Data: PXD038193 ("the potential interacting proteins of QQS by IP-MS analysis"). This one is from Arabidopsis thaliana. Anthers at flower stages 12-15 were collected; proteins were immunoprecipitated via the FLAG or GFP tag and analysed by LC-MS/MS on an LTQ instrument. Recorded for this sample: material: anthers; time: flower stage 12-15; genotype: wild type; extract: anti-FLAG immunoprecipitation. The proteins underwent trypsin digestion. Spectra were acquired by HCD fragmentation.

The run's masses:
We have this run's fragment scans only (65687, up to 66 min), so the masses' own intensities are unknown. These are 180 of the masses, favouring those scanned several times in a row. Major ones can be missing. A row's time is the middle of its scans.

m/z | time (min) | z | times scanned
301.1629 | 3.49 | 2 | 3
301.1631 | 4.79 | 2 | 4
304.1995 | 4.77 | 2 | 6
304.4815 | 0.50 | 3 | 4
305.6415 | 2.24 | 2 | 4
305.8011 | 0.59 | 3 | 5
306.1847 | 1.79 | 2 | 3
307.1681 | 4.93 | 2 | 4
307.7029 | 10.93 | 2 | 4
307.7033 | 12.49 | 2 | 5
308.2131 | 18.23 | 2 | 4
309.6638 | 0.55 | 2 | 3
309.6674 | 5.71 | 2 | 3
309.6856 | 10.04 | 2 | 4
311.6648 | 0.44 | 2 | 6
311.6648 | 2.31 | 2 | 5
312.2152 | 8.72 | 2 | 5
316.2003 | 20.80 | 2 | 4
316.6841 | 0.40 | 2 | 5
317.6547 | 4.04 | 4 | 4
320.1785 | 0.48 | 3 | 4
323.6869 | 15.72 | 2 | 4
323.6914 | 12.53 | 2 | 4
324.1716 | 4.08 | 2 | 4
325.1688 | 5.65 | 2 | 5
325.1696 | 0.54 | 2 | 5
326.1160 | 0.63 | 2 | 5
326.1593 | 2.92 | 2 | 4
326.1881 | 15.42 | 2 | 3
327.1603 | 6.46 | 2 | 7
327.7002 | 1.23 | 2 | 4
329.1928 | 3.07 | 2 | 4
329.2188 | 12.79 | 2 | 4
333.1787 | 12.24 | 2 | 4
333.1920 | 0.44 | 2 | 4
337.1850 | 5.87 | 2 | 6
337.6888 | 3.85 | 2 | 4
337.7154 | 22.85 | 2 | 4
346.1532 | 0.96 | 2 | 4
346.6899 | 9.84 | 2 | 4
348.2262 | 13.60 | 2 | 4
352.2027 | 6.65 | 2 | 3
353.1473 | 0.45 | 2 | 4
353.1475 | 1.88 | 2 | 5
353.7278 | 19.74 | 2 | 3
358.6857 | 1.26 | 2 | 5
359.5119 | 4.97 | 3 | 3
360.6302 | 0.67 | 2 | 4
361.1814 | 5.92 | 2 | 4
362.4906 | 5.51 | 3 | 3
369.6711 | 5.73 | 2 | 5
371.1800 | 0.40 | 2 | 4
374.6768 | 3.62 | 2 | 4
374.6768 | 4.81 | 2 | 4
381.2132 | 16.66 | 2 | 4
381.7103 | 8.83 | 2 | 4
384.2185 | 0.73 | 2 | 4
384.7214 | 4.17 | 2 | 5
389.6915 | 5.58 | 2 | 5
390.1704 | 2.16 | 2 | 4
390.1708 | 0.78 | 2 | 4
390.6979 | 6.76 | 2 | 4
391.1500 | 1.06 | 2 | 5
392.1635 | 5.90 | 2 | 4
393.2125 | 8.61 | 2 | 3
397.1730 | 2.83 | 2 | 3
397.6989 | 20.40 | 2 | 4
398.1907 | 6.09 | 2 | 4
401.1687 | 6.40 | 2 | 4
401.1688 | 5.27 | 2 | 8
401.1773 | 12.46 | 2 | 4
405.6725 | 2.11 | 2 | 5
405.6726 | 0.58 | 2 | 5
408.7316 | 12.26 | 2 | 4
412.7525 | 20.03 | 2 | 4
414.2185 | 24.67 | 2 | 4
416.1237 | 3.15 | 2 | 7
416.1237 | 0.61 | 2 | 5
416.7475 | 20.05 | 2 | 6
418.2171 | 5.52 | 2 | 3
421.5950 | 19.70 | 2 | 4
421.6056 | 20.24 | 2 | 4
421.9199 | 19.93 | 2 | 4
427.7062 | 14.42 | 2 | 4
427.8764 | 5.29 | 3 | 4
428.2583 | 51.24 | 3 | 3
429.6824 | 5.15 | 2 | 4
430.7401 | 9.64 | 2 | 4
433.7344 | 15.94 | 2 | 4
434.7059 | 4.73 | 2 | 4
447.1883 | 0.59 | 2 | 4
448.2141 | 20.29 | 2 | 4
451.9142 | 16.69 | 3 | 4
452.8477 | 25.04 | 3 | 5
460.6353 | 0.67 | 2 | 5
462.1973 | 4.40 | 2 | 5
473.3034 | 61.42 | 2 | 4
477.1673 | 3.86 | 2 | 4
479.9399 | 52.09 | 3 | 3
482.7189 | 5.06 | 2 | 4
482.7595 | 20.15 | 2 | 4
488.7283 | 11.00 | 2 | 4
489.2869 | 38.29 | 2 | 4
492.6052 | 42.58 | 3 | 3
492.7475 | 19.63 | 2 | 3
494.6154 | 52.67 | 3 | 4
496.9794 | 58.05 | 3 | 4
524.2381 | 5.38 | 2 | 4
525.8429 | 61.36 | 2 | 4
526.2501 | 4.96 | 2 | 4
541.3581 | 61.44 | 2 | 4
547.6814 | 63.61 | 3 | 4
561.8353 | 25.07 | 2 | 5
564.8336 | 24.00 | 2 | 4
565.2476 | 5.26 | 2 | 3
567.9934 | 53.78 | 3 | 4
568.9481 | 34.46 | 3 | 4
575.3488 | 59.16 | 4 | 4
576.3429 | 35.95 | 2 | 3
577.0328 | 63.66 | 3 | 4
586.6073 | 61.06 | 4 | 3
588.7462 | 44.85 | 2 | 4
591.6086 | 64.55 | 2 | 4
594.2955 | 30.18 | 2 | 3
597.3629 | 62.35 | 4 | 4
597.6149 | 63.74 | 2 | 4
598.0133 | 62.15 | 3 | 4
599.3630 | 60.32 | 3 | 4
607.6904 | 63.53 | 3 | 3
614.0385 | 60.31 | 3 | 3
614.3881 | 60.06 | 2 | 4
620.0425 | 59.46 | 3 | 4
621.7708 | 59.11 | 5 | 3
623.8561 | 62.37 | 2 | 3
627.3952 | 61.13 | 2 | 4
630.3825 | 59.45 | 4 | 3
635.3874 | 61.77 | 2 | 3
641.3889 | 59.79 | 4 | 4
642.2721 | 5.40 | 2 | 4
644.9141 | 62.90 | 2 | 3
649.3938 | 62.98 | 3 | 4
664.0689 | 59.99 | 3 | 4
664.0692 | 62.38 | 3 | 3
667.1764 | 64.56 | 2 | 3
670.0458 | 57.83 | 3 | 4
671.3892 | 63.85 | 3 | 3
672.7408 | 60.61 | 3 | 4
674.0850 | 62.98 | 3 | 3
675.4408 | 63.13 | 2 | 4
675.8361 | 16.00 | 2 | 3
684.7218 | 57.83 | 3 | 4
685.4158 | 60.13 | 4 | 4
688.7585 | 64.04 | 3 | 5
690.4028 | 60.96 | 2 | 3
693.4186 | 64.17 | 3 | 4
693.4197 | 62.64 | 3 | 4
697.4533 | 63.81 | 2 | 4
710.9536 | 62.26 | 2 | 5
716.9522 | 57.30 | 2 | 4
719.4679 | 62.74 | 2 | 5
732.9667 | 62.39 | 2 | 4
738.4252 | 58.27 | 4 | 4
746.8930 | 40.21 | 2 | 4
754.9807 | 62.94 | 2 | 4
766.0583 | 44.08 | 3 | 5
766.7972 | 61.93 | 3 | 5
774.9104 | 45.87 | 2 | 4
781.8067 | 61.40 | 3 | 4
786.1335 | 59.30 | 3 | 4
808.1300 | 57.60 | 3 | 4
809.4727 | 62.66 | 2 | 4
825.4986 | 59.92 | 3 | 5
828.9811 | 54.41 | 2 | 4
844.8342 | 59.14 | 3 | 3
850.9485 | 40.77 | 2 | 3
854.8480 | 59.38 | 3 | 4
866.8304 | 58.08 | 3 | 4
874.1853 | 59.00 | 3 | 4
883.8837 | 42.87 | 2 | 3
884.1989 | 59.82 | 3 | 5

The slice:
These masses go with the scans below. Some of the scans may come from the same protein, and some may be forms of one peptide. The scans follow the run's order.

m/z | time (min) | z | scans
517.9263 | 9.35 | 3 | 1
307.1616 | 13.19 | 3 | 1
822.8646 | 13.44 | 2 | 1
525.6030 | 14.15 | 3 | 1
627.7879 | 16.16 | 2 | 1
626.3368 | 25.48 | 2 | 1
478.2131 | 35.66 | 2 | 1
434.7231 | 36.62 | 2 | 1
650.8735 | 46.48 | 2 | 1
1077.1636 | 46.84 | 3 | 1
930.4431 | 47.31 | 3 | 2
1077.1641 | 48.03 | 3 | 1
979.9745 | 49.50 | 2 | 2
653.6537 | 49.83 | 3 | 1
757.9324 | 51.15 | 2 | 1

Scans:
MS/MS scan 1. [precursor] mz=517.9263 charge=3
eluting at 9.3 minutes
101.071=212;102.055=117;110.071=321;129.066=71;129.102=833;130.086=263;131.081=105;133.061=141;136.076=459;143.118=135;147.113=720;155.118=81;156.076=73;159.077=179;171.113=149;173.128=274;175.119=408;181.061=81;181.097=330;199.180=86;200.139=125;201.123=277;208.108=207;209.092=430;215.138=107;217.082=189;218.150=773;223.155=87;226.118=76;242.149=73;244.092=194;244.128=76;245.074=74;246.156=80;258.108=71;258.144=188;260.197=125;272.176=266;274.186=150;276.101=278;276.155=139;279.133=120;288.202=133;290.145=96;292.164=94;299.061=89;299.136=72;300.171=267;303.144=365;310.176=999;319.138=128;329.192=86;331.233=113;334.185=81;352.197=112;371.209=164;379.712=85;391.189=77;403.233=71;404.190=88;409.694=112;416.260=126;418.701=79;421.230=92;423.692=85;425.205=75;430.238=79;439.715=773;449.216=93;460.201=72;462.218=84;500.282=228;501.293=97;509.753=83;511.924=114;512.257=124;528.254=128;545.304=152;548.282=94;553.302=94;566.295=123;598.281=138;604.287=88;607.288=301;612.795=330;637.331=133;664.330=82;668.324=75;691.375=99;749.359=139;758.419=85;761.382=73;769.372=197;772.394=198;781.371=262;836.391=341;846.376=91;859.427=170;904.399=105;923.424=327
First choice: QPIGTSAQTDKDYK
How sure: 99%
Source protein: Aquaporin PIP1-3 (PIP1-3, Q08733)
What each peak is: 147.113 y1+ | 310.176 y2+ | 425.205 y3+ | 553.302 y4+ | 668.324 y5+ | 769.372 y6+ | 449.216 y7++ | 528.254 y9++ | 607.288 y11++ | 226.118 b2+ | 129.102 y1-H2O+ | 130.086 y1-NH3+ | 292.164 y2-H2O+ | 598.281 y11-H2O++ | 208.108 b2-H2O+ | 209.092 b2-NH3+ | 566.295 b6-H2O+ | 637.331 b7-H2O+ | 612.795 b12-H2O++ | 101.071 a1+ | 511.924 parent-H2O+++ | 460.201 int TDKD | 136.076 imm(Y) | 512.257 parent-H2O+++ iso1

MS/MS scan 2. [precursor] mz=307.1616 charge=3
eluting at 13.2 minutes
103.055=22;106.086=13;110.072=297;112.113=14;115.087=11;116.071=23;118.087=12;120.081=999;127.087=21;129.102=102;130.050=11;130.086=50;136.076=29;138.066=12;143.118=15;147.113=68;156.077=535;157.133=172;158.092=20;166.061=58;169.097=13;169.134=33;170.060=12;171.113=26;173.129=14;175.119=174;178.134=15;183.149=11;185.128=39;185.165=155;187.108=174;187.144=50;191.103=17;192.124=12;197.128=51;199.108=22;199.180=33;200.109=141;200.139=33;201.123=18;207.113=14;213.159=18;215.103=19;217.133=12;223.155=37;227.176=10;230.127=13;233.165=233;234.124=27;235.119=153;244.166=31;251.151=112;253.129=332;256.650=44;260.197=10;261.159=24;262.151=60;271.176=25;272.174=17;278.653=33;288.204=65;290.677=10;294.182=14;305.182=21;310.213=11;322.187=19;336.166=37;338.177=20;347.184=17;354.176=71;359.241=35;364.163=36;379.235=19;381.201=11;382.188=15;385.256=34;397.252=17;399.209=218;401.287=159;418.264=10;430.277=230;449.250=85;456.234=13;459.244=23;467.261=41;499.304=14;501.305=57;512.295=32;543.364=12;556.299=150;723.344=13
First choice: PSSM[Oxidation]AAAIR
How sure: 25%
What each peak is: 175.119 y1+ | 288.204 y2+ | 359.241 y3+ | 430.277 y4+ | 158.092 y1-NH3+ | 271.176 y2-NH3+

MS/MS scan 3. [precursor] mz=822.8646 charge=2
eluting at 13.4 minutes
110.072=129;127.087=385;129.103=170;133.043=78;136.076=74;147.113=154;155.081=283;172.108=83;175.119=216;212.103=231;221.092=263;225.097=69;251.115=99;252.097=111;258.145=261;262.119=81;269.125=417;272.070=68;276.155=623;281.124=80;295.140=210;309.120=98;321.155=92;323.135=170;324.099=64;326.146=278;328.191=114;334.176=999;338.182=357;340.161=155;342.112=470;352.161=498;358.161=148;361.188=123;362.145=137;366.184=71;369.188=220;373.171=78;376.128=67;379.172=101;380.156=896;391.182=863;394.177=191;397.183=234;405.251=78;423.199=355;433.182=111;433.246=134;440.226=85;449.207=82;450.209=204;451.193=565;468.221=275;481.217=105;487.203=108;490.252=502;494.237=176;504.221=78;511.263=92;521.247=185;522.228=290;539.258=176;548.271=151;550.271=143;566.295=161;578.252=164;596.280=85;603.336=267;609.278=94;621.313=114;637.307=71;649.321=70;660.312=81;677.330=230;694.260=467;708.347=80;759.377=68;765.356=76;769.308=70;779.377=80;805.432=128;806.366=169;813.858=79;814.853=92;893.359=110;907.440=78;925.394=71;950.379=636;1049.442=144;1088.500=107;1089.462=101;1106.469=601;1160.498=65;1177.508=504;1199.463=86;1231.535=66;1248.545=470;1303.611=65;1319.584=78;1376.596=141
First choice: GPNGAAAGVGAQHSQC[Carbamidomethyl]Y
How sure: 99%
Source protein: Pyruvate dehydrogenase E1 component subunit beta-1, mitochondrial (PDH2, Q38799)
What each peak is: 342.112 y2+ | 694.260 y5+ | 893.359 y7+ | 950.379 y8+ | 1049.442 y9+ | 1106.469 y10+ | 1177.508 y11+ | 1248.545 y12+ | 1319.584 y13+ | 1376.596 y14+ | 155.081 b2+ | 269.125 b3+ | 326.146 b4+ | 397.183 b5+ | 468.221 b6+ | 539.258 b7+ | 596.280 b8+ | 1303.611 b15+ | 324.099 y2-H2O+ | 251.115 b3-H2O+ | 252.097 b3-NH3+ | 309.120 b4-NH3+ | 379.172 b5-H2O+ | 380.156 b5-NH3+ | 450.209 b6-H2O+ | 451.193 b6-NH3+ | 521.247 b7-H2O+ | 522.228 b7-NH3+ | 677.330 b9-H2O+ | 127.087 a2+ | 369.188 a5+ | 440.226 a6+ | 511.263 a7+ | 813.858 parent-H2O++ | 212.103 int PN | 225.097 int HS | 340.161 int PNGA | 376.128 int SQC[Carbamidomethyl] | 481.217 int QHSQ | 110.072 imm(H) | 133.043 imm(C(cam)) | 136.076 imm(Y)

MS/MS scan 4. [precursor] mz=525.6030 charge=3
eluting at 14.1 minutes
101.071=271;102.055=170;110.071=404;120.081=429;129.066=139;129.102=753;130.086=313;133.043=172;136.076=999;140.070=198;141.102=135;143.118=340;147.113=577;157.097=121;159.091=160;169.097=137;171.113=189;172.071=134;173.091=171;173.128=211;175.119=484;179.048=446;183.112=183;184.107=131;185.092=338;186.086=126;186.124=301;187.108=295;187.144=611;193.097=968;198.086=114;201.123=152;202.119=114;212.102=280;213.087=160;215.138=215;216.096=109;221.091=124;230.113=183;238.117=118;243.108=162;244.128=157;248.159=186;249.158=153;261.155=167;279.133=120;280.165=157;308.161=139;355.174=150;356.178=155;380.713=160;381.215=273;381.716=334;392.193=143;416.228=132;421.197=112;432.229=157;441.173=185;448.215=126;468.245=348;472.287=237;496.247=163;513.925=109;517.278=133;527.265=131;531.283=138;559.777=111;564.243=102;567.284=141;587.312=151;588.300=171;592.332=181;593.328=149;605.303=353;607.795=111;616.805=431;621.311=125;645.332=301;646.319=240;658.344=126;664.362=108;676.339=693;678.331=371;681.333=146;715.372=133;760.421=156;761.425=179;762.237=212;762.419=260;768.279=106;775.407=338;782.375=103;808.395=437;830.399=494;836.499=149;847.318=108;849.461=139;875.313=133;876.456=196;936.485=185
First choice: QTLGGGANTVAHGYTK
How sure: 99%
Source protein: Aquaporin PIP1-3 (PIP1-3, Q08733) (or a close relative)
What each peak is: 147.113 y1+ | 248.159 y2+ | 468.245 y4+ | 605.303 y5+ | 676.339 y6+ | 775.407 y7+ | 876.456 y8+ | 559.777 y11++ | 588.300 y12++ | 616.805 y13++ | 230.113 b2+ | 129.102 y1-H2O+ | 130.086 y1-NH3+ | 607.795 y13-H2O++ | 212.102 b2-H2O+ | 213.087 b2-NH3+ | 496.247 b6-H2O+ | 567.284 b7-H2O+ | 681.333 b8-H2O+ | 782.375 b9-H2O+ | 101.071 a1+ | 202.119 a2+ | 172.071 int GGG | 186.086 int GGA | 243.108 int GAN | 110.071 imm(H) | 136.076 imm(Y)

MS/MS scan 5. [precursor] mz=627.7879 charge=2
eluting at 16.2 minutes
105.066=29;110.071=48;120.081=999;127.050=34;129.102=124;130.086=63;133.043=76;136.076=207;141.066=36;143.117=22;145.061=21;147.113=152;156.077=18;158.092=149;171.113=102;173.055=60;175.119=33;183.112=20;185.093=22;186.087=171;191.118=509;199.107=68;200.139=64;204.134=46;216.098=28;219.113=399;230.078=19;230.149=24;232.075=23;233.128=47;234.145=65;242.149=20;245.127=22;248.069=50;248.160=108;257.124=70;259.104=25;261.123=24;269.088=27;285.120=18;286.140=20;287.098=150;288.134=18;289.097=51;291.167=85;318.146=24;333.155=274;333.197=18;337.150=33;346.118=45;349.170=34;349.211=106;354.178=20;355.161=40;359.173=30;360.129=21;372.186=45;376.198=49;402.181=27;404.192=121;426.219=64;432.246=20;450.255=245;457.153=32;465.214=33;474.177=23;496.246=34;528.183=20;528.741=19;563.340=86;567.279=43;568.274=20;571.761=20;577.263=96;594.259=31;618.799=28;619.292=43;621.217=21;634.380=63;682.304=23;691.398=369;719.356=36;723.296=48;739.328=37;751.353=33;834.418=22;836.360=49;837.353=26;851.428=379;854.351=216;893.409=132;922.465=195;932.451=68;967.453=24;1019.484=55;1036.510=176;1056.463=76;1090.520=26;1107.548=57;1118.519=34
First choice: TPYGLEEGC[Carbamidomethyl]TK
How sure: 90%
Source protein: Protein MAEA homolog (MAEA, Q9M2V9)
What each peak is: 147.113 y1+ | 248.160 y2+ | 465.214 y4+ | 594.259 y5+ | 723.296 y6+ | 893.409 y8+ | 1056.463 y9+ | 528.741 y9++ | 577.263 y10++ | 199.107 b2+ | 129.102 y1-H2O+ | 130.086 y1-NH3+ | 230.149 y2-H2O+ | 171.113 a2+ | 133.043 imm(C(cam)) | 136.076 imm(Y)

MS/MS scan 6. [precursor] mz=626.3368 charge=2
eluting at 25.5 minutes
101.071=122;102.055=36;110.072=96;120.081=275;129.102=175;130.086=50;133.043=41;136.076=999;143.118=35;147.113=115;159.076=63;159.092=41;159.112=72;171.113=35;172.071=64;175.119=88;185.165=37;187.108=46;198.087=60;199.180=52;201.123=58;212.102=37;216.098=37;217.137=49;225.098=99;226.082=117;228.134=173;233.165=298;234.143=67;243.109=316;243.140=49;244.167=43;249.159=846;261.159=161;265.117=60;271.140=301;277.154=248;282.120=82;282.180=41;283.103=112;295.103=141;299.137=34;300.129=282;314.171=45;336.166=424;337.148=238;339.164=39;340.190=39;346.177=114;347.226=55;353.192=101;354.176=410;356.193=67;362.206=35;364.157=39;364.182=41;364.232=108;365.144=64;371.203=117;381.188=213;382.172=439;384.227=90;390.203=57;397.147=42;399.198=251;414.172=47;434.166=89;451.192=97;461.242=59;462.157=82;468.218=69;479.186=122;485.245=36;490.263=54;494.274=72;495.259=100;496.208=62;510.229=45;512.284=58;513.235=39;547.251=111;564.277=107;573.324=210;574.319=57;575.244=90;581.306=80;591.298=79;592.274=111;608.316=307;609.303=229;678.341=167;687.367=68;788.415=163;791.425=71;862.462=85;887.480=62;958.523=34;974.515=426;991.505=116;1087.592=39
First choice: FLEAISTGAAGSK
How sure: 90%
Source protein: Probable 3-hydroxyisobutyrate dehydrogenase-like 1, mitochondrial (At4g29120, Q9SZE1)
What each peak is: 147.113 y1+ | 234.143 y2+ | 362.206 y4+ | 490.263 y6+ | 678.341 y8+ | 791.425 y9+ | 862.462 y10+ | 991.505 y11+ | 261.159 b2+ | 390.203 b3+ | 461.242 b4+ | 574.319 b5+ | 129.102 y1-H2O+ | 130.086 y1-NH3+ | 233.165 a2+ | 102.055 imm(E) | 120.081 imm(F)
Probable second peptide in the scan: YLSVTNPELSK, charge 2, m/z 625.83; its peaks: 277.154 b2+ | 347.226 y3+ | 573.324 y5+ | 687.367 y6+ | 788.415 y7+ | 887.480 y8+ | 974.515 y9+ | 1087.592 y10+

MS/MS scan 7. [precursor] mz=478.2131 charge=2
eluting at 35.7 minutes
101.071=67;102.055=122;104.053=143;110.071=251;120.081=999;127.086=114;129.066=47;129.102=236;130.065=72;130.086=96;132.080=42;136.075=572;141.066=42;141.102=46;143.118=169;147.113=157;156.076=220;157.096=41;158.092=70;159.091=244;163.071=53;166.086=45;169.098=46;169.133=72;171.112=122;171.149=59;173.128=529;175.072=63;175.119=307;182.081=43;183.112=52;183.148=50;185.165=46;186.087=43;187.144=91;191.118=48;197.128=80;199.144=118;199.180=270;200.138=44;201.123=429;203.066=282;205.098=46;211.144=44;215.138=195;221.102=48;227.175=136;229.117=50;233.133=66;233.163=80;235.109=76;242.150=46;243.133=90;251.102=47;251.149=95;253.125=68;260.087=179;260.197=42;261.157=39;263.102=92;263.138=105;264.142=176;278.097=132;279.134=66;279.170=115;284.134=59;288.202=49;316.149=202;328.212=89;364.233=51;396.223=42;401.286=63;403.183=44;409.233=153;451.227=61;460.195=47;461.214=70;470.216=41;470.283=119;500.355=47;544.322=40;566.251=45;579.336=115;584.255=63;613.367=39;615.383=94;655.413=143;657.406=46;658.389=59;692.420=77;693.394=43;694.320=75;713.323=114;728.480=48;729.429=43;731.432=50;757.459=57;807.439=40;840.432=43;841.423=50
First choice: no peptide assigned

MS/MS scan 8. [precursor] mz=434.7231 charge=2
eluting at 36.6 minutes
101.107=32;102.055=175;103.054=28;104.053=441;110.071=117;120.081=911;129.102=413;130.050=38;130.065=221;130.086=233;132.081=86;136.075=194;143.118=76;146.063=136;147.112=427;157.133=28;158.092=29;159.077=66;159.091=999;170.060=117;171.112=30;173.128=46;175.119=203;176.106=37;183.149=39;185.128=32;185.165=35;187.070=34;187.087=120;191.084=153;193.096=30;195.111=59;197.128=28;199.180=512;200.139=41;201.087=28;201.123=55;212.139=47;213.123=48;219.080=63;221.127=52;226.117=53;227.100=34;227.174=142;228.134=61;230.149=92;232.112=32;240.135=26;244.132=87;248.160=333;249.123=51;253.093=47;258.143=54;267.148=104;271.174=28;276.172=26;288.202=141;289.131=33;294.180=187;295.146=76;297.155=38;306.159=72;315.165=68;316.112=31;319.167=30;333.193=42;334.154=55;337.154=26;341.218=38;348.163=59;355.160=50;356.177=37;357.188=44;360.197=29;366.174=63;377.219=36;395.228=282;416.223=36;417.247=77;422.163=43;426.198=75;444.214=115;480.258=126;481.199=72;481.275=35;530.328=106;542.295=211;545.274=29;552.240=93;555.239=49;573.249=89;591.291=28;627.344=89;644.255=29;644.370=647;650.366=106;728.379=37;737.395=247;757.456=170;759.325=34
First choice: MSGIWFK
How sure: 90%
Source protein: Uncharacterized protein (AXX17_At4g14980, A0A178V0S5)
What each peak is: 147.112 y1+ | 294.180 y2+ | 480.258 y3+ | 650.366 y5+ | 737.395 y6+ | 219.080 b2+ | 129.102 y1-H2O+ | 130.086 y1-NH3+ | 276.172 y2-H2O+ | 360.197 y6-H2O++ | 191.084 a2+ | 240.135 int SGI-H2O | 258.143 int SGI | 357.188 int GIW | 101.107 imm(K) | 104.053 imm(M) | 120.081 imm(F) | 159.091 imm(W)
Probable second peptide in the scan: KDAEEWFFTK, charge 3, m/z 434.21; its peaks: 248.160 y2+ | 315.165 b3+ | 395.228 y3+ | 542.295 y4+ | 573.249 b5+ | 728.379 y5+ | 759.325 b6+

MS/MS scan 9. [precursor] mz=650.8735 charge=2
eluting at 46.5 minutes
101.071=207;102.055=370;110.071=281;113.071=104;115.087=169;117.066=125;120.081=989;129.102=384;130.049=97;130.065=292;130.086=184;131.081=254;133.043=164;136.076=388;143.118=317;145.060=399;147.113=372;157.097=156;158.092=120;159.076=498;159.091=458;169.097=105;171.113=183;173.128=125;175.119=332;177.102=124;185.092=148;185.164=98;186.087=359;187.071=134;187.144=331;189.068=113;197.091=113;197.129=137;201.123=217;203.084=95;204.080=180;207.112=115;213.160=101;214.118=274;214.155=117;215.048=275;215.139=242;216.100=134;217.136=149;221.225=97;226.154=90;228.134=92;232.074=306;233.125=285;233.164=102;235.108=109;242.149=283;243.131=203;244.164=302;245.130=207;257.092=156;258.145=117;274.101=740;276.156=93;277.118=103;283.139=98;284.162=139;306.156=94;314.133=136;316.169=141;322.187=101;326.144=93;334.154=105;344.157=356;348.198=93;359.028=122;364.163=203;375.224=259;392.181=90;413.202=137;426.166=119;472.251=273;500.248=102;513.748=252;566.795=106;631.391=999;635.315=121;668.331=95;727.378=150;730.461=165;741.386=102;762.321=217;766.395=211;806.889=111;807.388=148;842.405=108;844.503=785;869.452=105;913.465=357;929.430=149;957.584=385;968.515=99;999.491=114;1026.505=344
First choice: SAGQINVPIVFR
How sure: 99%
Source protein: Pyruvate dehydrogenase E1 component subunit beta-1, mitochondrial (PDH2, Q38799)
What each peak is: 175.119 y1+ | 322.187 y2+ | 631.391 y5+ | 730.461 y6+ | 844.503 y7+ | 957.584 y8+ | 159.076 b2+ | 216.100 b3+ | 344.157 b4+ | 158.092 y1-NH3+ | 326.144 b4-H2O+ | 131.081 a2+ | 101.071 imm(Q) | 120.081 imm(F)

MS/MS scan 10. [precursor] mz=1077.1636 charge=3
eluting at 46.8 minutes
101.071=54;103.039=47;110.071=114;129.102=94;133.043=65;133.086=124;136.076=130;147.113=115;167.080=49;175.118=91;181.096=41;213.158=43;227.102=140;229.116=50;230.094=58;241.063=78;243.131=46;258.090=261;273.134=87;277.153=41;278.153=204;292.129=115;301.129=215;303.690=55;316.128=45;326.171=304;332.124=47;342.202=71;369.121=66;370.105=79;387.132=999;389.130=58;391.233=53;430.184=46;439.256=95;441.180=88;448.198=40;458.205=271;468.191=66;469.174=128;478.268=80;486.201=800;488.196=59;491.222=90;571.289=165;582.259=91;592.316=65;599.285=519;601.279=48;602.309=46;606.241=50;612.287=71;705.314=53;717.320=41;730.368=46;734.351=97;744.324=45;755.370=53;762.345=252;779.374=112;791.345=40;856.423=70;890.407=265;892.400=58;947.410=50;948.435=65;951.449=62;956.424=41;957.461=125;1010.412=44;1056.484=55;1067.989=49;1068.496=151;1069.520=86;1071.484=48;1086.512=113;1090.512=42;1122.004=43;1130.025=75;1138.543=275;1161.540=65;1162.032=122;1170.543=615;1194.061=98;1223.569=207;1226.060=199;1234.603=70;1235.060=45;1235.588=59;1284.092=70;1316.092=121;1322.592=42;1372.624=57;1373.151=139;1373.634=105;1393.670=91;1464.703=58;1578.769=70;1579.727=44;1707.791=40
First choice: C[Carbamidomethyl]PEVLYQPSM[Oxidation]IGMENAGIHETTYNSIMK
How sure: 50%
Close rivals: C[Carbamidomethyl]PEVLYQPSMIGM[Oxidation]ENAGIHETTYNSIMK [45%]
Too few site-determining ions to place the modification firmly.
Source protein: Actin-1 (ACT1, P0CJ46)
What each peak is for the first candidate: 147.113 y1+ | 278.153 y2+ | 391.233 y3+ | 478.268 y4+ | 592.316 y5+ | 755.370 y6+ | 856.423 y7+ | 957.461 y8+ | 1086.512 y9+ | 1223.569 y10+ | 612.287 y10++ | 1393.670 y12+ | 1464.703 y13+ | 1578.769 y14+ | 1707.791 y15+ | 948.435 y17++ | 1122.004 y20++ | 1170.543 y21++ | 1316.092 y23++ | 1372.624 y24++ | 258.090 b2+ | 387.132 b3+ | 486.201 b4+ | 599.285 b5+ | 762.345 b6+ | 890.407 b7+ | 129.102 y1-H2O+ | 1068.496 y9-H2O+ | 1161.540 y21-H2O++ | 1162.032 y21-NH3++ | 1226.060 y22-NH3++ | 1284.092 y23-CH4SO++ | 369.121 b3-H2O+ | 468.191 b4-H2O+ | 744.324 b6-H2O+ | 1056.484 b9-H2O+ | 1373.634 b12-H2O+ | 133.043 a1+ | 230.094 a2+ | 458.205 a4+ | 571.289 a5+ | 734.351 a6+ | 1071.484 parent-NH3+++ | 213.158 int VL | 227.102 int PE | 229.116 int EV | 277.153 int LY | 292.129 int YQ | 326.171 int PEV | 332.124 int PSM[Oxidation] | 342.202 int EVL | 439.256 int PEVL | 101.071 imm(Q) | 110.071 imm(H) | 136.076 imm(Y)

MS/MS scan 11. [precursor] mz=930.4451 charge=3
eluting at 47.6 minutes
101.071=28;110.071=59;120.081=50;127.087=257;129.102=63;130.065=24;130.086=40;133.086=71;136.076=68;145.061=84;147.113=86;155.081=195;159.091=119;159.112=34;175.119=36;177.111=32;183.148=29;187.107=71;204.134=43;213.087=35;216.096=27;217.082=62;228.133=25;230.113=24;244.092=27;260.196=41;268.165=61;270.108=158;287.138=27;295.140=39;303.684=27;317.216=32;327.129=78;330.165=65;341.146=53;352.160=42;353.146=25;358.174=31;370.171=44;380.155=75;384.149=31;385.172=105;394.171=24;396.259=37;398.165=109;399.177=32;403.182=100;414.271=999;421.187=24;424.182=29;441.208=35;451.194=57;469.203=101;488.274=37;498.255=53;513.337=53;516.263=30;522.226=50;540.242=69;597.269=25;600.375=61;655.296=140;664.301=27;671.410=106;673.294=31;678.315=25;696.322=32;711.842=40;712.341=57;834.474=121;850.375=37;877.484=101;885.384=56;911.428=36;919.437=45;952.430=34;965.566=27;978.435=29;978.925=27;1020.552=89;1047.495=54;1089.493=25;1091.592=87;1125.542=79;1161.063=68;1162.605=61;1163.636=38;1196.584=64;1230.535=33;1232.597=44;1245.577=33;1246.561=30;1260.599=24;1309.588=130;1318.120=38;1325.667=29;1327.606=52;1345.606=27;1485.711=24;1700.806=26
First choice: GPN[Deamidated]GAAAGVGAQHSQC[Carbamidomethyl]YAAWYASVPGLK
How sure: 99%
Source protein: Pyruvate dehydrogenase E1 component subunit beta-1, mitochondrial (PDH2, Q38799)
What each peak is: 147.113 y1+ | 260.196 y2+ | 317.216 y3+ | 159.112 y3++ | 414.271 y4+ | 513.337 y5+ | 600.375 y6+ | 671.410 y7+ | 834.474 y8+ | 1020.552 y9+ | 1091.592 y10+ | 1162.605 y11+ | 1325.667 y12+ | 1485.711 y13+ | 1700.806 y15+ | 919.437 y16++ | 1047.495 y19++ | 1125.542 y21++ | 1161.063 y22++ | 1196.584 y23++ | 1260.599 y25++ | 1318.120 y26++ | 911.428 y27+++ | 155.081 b2+ | 270.108 b3+ | 327.129 b4+ | 398.165 b5+ | 469.203 b6+ | 540.242 b7+ | 597.269 b8+ | 696.322 b9+ | 952.430 b12+ | 1089.493 b13+ | 885.384 b19++ | 978.435 b20++ | 129.102 y1-H2O+ | 130.086 y1-NH3+ | 396.259 y4-H2O+ | 1309.588 y26-NH3++ | 380.155 b5-H2O+ | 451.194 b6-H2O+ | 522.226 b7-H2O+ | 678.315 b9-H2O+ | 127.087 a2+ | 370.171 a5+ | 441.208 a6+ | 187.107 int SV | 213.087 int PN[Deamidated] | 216.096 int SQ | 228.133 int AGV | 244.092 int N[Deamidated]GA | 268.165 int PGL | 341.146 int PN[Deamidated]GA | 421.187 int AWY | 101.071 imm(Q) | 110.071 imm(H) | 136.076 imm(Y) | 159.091 imm(W)

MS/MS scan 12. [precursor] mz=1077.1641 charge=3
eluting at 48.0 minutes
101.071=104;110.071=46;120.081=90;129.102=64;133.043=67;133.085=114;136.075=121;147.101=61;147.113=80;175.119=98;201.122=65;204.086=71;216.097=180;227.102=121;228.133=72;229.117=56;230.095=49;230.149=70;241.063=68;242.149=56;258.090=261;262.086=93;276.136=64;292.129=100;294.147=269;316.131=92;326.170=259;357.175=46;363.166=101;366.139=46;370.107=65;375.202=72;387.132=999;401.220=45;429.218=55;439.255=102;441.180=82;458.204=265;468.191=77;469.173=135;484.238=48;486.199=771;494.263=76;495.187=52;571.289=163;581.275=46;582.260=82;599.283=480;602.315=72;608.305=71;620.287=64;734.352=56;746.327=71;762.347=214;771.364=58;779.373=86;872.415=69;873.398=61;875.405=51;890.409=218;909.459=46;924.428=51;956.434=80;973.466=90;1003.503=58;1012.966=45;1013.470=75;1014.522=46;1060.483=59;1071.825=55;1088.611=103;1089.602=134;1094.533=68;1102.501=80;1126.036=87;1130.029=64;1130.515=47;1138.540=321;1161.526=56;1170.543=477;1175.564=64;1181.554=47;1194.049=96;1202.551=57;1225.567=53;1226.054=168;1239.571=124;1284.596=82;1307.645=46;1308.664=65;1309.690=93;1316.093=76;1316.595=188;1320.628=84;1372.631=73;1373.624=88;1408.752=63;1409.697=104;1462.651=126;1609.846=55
First choice: C[Carbamidomethyl]PEVLYQPSMIGMENAGIHETTYNSIM[Oxidation]K
How sure: 99%
Source protein: Actin-1 (ACT1, P0CJ46)
What each peak is: 147.113 y1+ | 294.147 y2+ | 494.263 y4+ | 608.305 y5+ | 771.364 y6+ | 872.415 y7+ | 973.466 y8+ | 1102.501 y9+ | 1239.571 y10+ | 620.287 y10++ | 956.434 y17++ | 1012.966 y18++ | 1170.543 y21++ | 1316.093 y23++ | 1372.631 y24++ | 258.090 b2+ | 387.132 b3+ | 486.199 b4+ | 599.283 b5+ | 762.347 b6+ | 890.409 b7+ | 129.102 y1-H2O+ | 230.149 y2-CH4SO+ | 276.136 y2-H2O+ | 909.459 y8-CH4SO+ | 1175.564 y10-CH4SO+ | 924.428 y17-CH4SO++ | 1138.540 y21-CH4SO++ | 1161.526 y21-H2O++ | 1225.567 y22-H2O++ | 1226.054 y22-NH3++ | 468.191 b4-H2O+ | 581.275 b5-H2O+ | 133.043 a1+ | 230.095 a2+ | 458.204 a4+ | 571.289 a5+ | 734.352 a6+ | 201.122 int SI | 227.102 int PE | 229.117 int EV | 242.149 int AGI | 292.129 int YQ | 316.131 int PSM | 326.170 int PEV | 429.218 int PSMI | 439.255 int PEVL | 602.315 int PEVLY | 101.071 imm(Q) | 110.071 imm(H) | 136.075 imm(Y) | 1013.470 y18++ iso1 | 1316.595 y23++ iso1

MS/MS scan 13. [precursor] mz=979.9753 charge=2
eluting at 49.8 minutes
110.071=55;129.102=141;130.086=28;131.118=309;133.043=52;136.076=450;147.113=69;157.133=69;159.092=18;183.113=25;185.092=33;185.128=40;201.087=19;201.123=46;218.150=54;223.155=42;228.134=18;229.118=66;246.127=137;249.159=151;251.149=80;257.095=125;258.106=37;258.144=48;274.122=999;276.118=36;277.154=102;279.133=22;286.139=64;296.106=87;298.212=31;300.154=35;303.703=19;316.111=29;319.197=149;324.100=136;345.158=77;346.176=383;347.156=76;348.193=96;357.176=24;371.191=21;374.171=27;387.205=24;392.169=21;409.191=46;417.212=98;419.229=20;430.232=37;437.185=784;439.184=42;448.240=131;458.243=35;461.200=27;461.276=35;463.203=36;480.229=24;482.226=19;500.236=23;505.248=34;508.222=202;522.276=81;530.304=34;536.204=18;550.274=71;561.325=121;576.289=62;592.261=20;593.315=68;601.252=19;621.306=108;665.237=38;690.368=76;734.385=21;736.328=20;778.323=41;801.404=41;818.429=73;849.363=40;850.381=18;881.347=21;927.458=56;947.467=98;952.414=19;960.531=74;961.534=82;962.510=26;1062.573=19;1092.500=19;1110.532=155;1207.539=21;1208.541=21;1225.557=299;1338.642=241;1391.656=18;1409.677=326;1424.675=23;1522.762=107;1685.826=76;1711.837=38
First choice: LC[Carbamidomethyl]YIALDYEQELETAK
How sure: 99%
Source protein: Actin-1 (ACT1, P0CJ46)
What each peak is: 147.113 y1+ | 218.150 y2+ | 319.197 y3+ | 448.240 y4+ | 561.325 y5+ | 690.368 y6+ | 818.429 y7+ | 947.467 y8+ | 1110.532 y9+ | 1225.557 y10+ | 1338.642 y11+ | 1409.677 y12+ | 1522.762 y13+ | 1685.826 y14+ | 274.122 b2+ | 437.185 b3+ | 550.274 b4+ | 621.306 b5+ | 734.385 b6+ | 129.102 y1-H2O+ | 130.086 y1-NH3+ | 201.123 y2-NH3+ | 430.232 y4-H2O+ | 801.404 y7-NH3+ | 1207.539 y10-H2O+ | 1208.541 y10-NH3+ | 1391.656 y12-H2O+ | 246.127 a2+ | 409.191 a3+ | 522.276 a4+ | 593.315 a5+ | 157.133 int IA-CO | 185.128 int IA | 229.118 int LD | 249.159 int YI-CO | 258.106 int EQ | 277.154 int YI | 296.106 int C[Carbamidomethyl]Y-CO | 298.212 int IAL | 300.154 int ALD | 324.100 int C[Carbamidomethyl]Y | 348.193 int YIA | 371.191 int QEL | 461.276 int YIAL | 500.236 int EQEL | 508.222 int C[Carbamidomethyl]YIA | 133.043 imm(C(cam)) | 136.076 imm(Y)

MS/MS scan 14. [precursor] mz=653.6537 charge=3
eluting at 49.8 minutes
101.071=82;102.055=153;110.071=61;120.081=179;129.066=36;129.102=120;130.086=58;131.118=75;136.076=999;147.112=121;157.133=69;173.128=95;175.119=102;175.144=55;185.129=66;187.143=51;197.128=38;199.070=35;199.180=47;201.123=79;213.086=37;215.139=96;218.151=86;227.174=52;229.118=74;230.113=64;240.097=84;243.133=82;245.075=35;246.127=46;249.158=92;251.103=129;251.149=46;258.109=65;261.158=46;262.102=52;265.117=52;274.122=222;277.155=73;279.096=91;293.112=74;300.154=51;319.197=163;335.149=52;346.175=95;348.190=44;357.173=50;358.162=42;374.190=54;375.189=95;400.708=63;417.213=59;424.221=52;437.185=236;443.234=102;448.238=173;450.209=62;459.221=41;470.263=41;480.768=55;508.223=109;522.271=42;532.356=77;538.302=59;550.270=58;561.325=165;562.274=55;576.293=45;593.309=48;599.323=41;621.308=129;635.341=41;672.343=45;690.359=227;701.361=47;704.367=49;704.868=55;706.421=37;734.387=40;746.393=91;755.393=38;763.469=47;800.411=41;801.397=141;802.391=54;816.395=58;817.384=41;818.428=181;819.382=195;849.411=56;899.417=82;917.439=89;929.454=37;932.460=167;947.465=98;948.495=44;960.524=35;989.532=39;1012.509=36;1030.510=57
The same neutral mass as scan 13, in a different charge state and at about the same time. Shared peaks include scan 13's y1+, y2+, y3+, y4+, y5+, y6+, y7+ and y8+.
First choice: LC[Carbamidomethyl]YIALDYEQELETAK
How sure: 99%
Source protein: Actin-1 (ACT1, P0CJ46)
What each peak is: 147.112 y1+ | 218.151 y2+ | 319.197 y3+ | 448.238 y4+ | 561.325 y5+ | 690.359 y6+ | 818.428 y7+ | 947.465 y8+ | 274.122 b2+ | 437.185 b3+ | 550.270 b4+ | 621.308 b5+ | 734.387 b6+ | 849.411 b7+ | 129.102 y1-H2O+ | 130.086 y1-NH3+ | 201.123 y2-NH3+ | 672.343 y6-H2O+ | 800.411 y7-H2O+ | 801.397 y7-NH3+ | 400.708 y7-H2O++ | 929.454 y8-H2O+ | 246.127 a2+ | 522.271 a4+ | 593.309 a5+ | 157.133 int IA-CO | 185.129 int IA | 215.139 int EL-CO | 229.118 int LD | 230.113 int EQ-CO | 240.097 int EQ-H2O | 243.133 int EL | 249.158 int YI-CO | 251.103 int DY-CO | 258.109 int EQ | 265.117 int YE-CO | 277.155 int YI | 279.096 int DY | 293.112 int YE | 300.154 int ALD | 348.190 int YIA | 508.223 int C[Carbamidomethyl]YIA | 101.071 imm(Q) | 102.055 imm(E) | 136.076 imm(Y)

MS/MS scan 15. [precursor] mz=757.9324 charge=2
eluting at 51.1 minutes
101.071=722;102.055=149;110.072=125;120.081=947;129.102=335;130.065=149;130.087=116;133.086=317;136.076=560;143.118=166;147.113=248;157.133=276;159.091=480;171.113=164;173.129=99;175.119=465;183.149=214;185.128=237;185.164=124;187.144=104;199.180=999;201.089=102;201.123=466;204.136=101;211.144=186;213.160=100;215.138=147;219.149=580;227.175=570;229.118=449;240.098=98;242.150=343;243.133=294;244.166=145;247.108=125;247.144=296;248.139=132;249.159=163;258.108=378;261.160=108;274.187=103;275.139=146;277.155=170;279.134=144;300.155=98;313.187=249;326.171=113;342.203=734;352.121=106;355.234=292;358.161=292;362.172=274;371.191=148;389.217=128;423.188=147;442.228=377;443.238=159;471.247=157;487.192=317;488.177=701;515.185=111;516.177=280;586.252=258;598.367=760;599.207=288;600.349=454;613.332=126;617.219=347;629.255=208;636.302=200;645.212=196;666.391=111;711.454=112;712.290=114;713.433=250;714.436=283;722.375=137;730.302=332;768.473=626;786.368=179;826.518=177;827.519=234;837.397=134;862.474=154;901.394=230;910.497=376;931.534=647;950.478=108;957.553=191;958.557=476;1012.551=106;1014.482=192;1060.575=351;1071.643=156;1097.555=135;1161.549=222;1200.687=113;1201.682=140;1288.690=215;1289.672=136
First choice: LLDLEYGLPVQVR
How sure: 99%
Source protein: Zinc finger CCCH domain-containing protein 4 (At1g07360, Q9LNV5) (or a close relative)
What each peak is: 175.119 y1+ | 274.187 y2+ | 598.367 y5+ | 711.454 y6+ | 768.473 y7+ | 931.534 y8+ | 1060.575 y9+ | 1288.690 y11+ | 227.175 b2+ | 342.203 b3+ | 199.180 a2+ | 358.161 int DLE | 471.247 int LDLE | 101.071 imm(Q) | 102.055 imm(E) | 136.076 imm(Y)

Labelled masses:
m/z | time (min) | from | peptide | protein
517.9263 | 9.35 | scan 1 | QPIGTSAQTDKDYK | PIP1-3
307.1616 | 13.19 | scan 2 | PSSM[Oxidation]AAAIR (only a guess) | -
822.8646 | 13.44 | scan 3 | GPNGAAAGVGAQHSQC[Carbamidomethyl]Y | PDH2
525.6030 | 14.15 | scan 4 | QTLGGGANTVAHGYTK | PIP1-3 (or a close relative)
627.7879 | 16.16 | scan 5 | TPYGLEEGC[Carbamidomethyl]TK | MAEA
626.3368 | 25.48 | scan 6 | FLEAISTGAAGSK | At4g29120
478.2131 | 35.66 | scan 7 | unlabelled | -
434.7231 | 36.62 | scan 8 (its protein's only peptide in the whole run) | MSGIWFK | Uncharacterized protein (A0A178V0S5) (rests on one peptide)
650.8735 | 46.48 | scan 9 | SAGQINVPIVFR | PDH2
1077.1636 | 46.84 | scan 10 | C[Carbamidomethyl]PEVLYQPSM[Oxidation]IGMENAGIHETTYNSIMK (site uncertain) | ACT1
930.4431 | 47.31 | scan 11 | GPN[Deamidated]GAAAGVGAQHSQC[Carbamidomethyl]YAAWYASVPGLK | PDH2
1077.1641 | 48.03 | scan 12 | C[Carbamidomethyl]PEVLYQPSMIGMENAGIHETTYNSIM[Oxidation]K | ACT1
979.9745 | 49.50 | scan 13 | LC[Carbamidomethyl]YIALDYEQELETAK | ACT1
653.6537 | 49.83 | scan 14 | LC[Carbamidomethyl]YIALDYEQELETAK | ACT1
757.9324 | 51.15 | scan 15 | LLDLEYGLPVQVR | At1g07360 (or a close relative)

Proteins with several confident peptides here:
- Scans 1 and 4: 2 peptides of Aquaporin PIP1-3 (PIP1-3, Q08733). These scans cover residues 19-32 and 159-174 of its 286 residues. 1 of the peptides could also come from a close relative.
- Scans 3, 9 and 11: 3 peptides of Pyruvate dehydrogenase E1 component subunit beta-1, mitochondrial (PDH2, Q38799). These scans cover residues 137-176 of its 363 residues.
- Scans 10, 12, 13 and 14: 2 peptides of Actin-1 (ACT1, P0CJ46). These scans cover residues 218-233 and 259-286 of its 377 residues.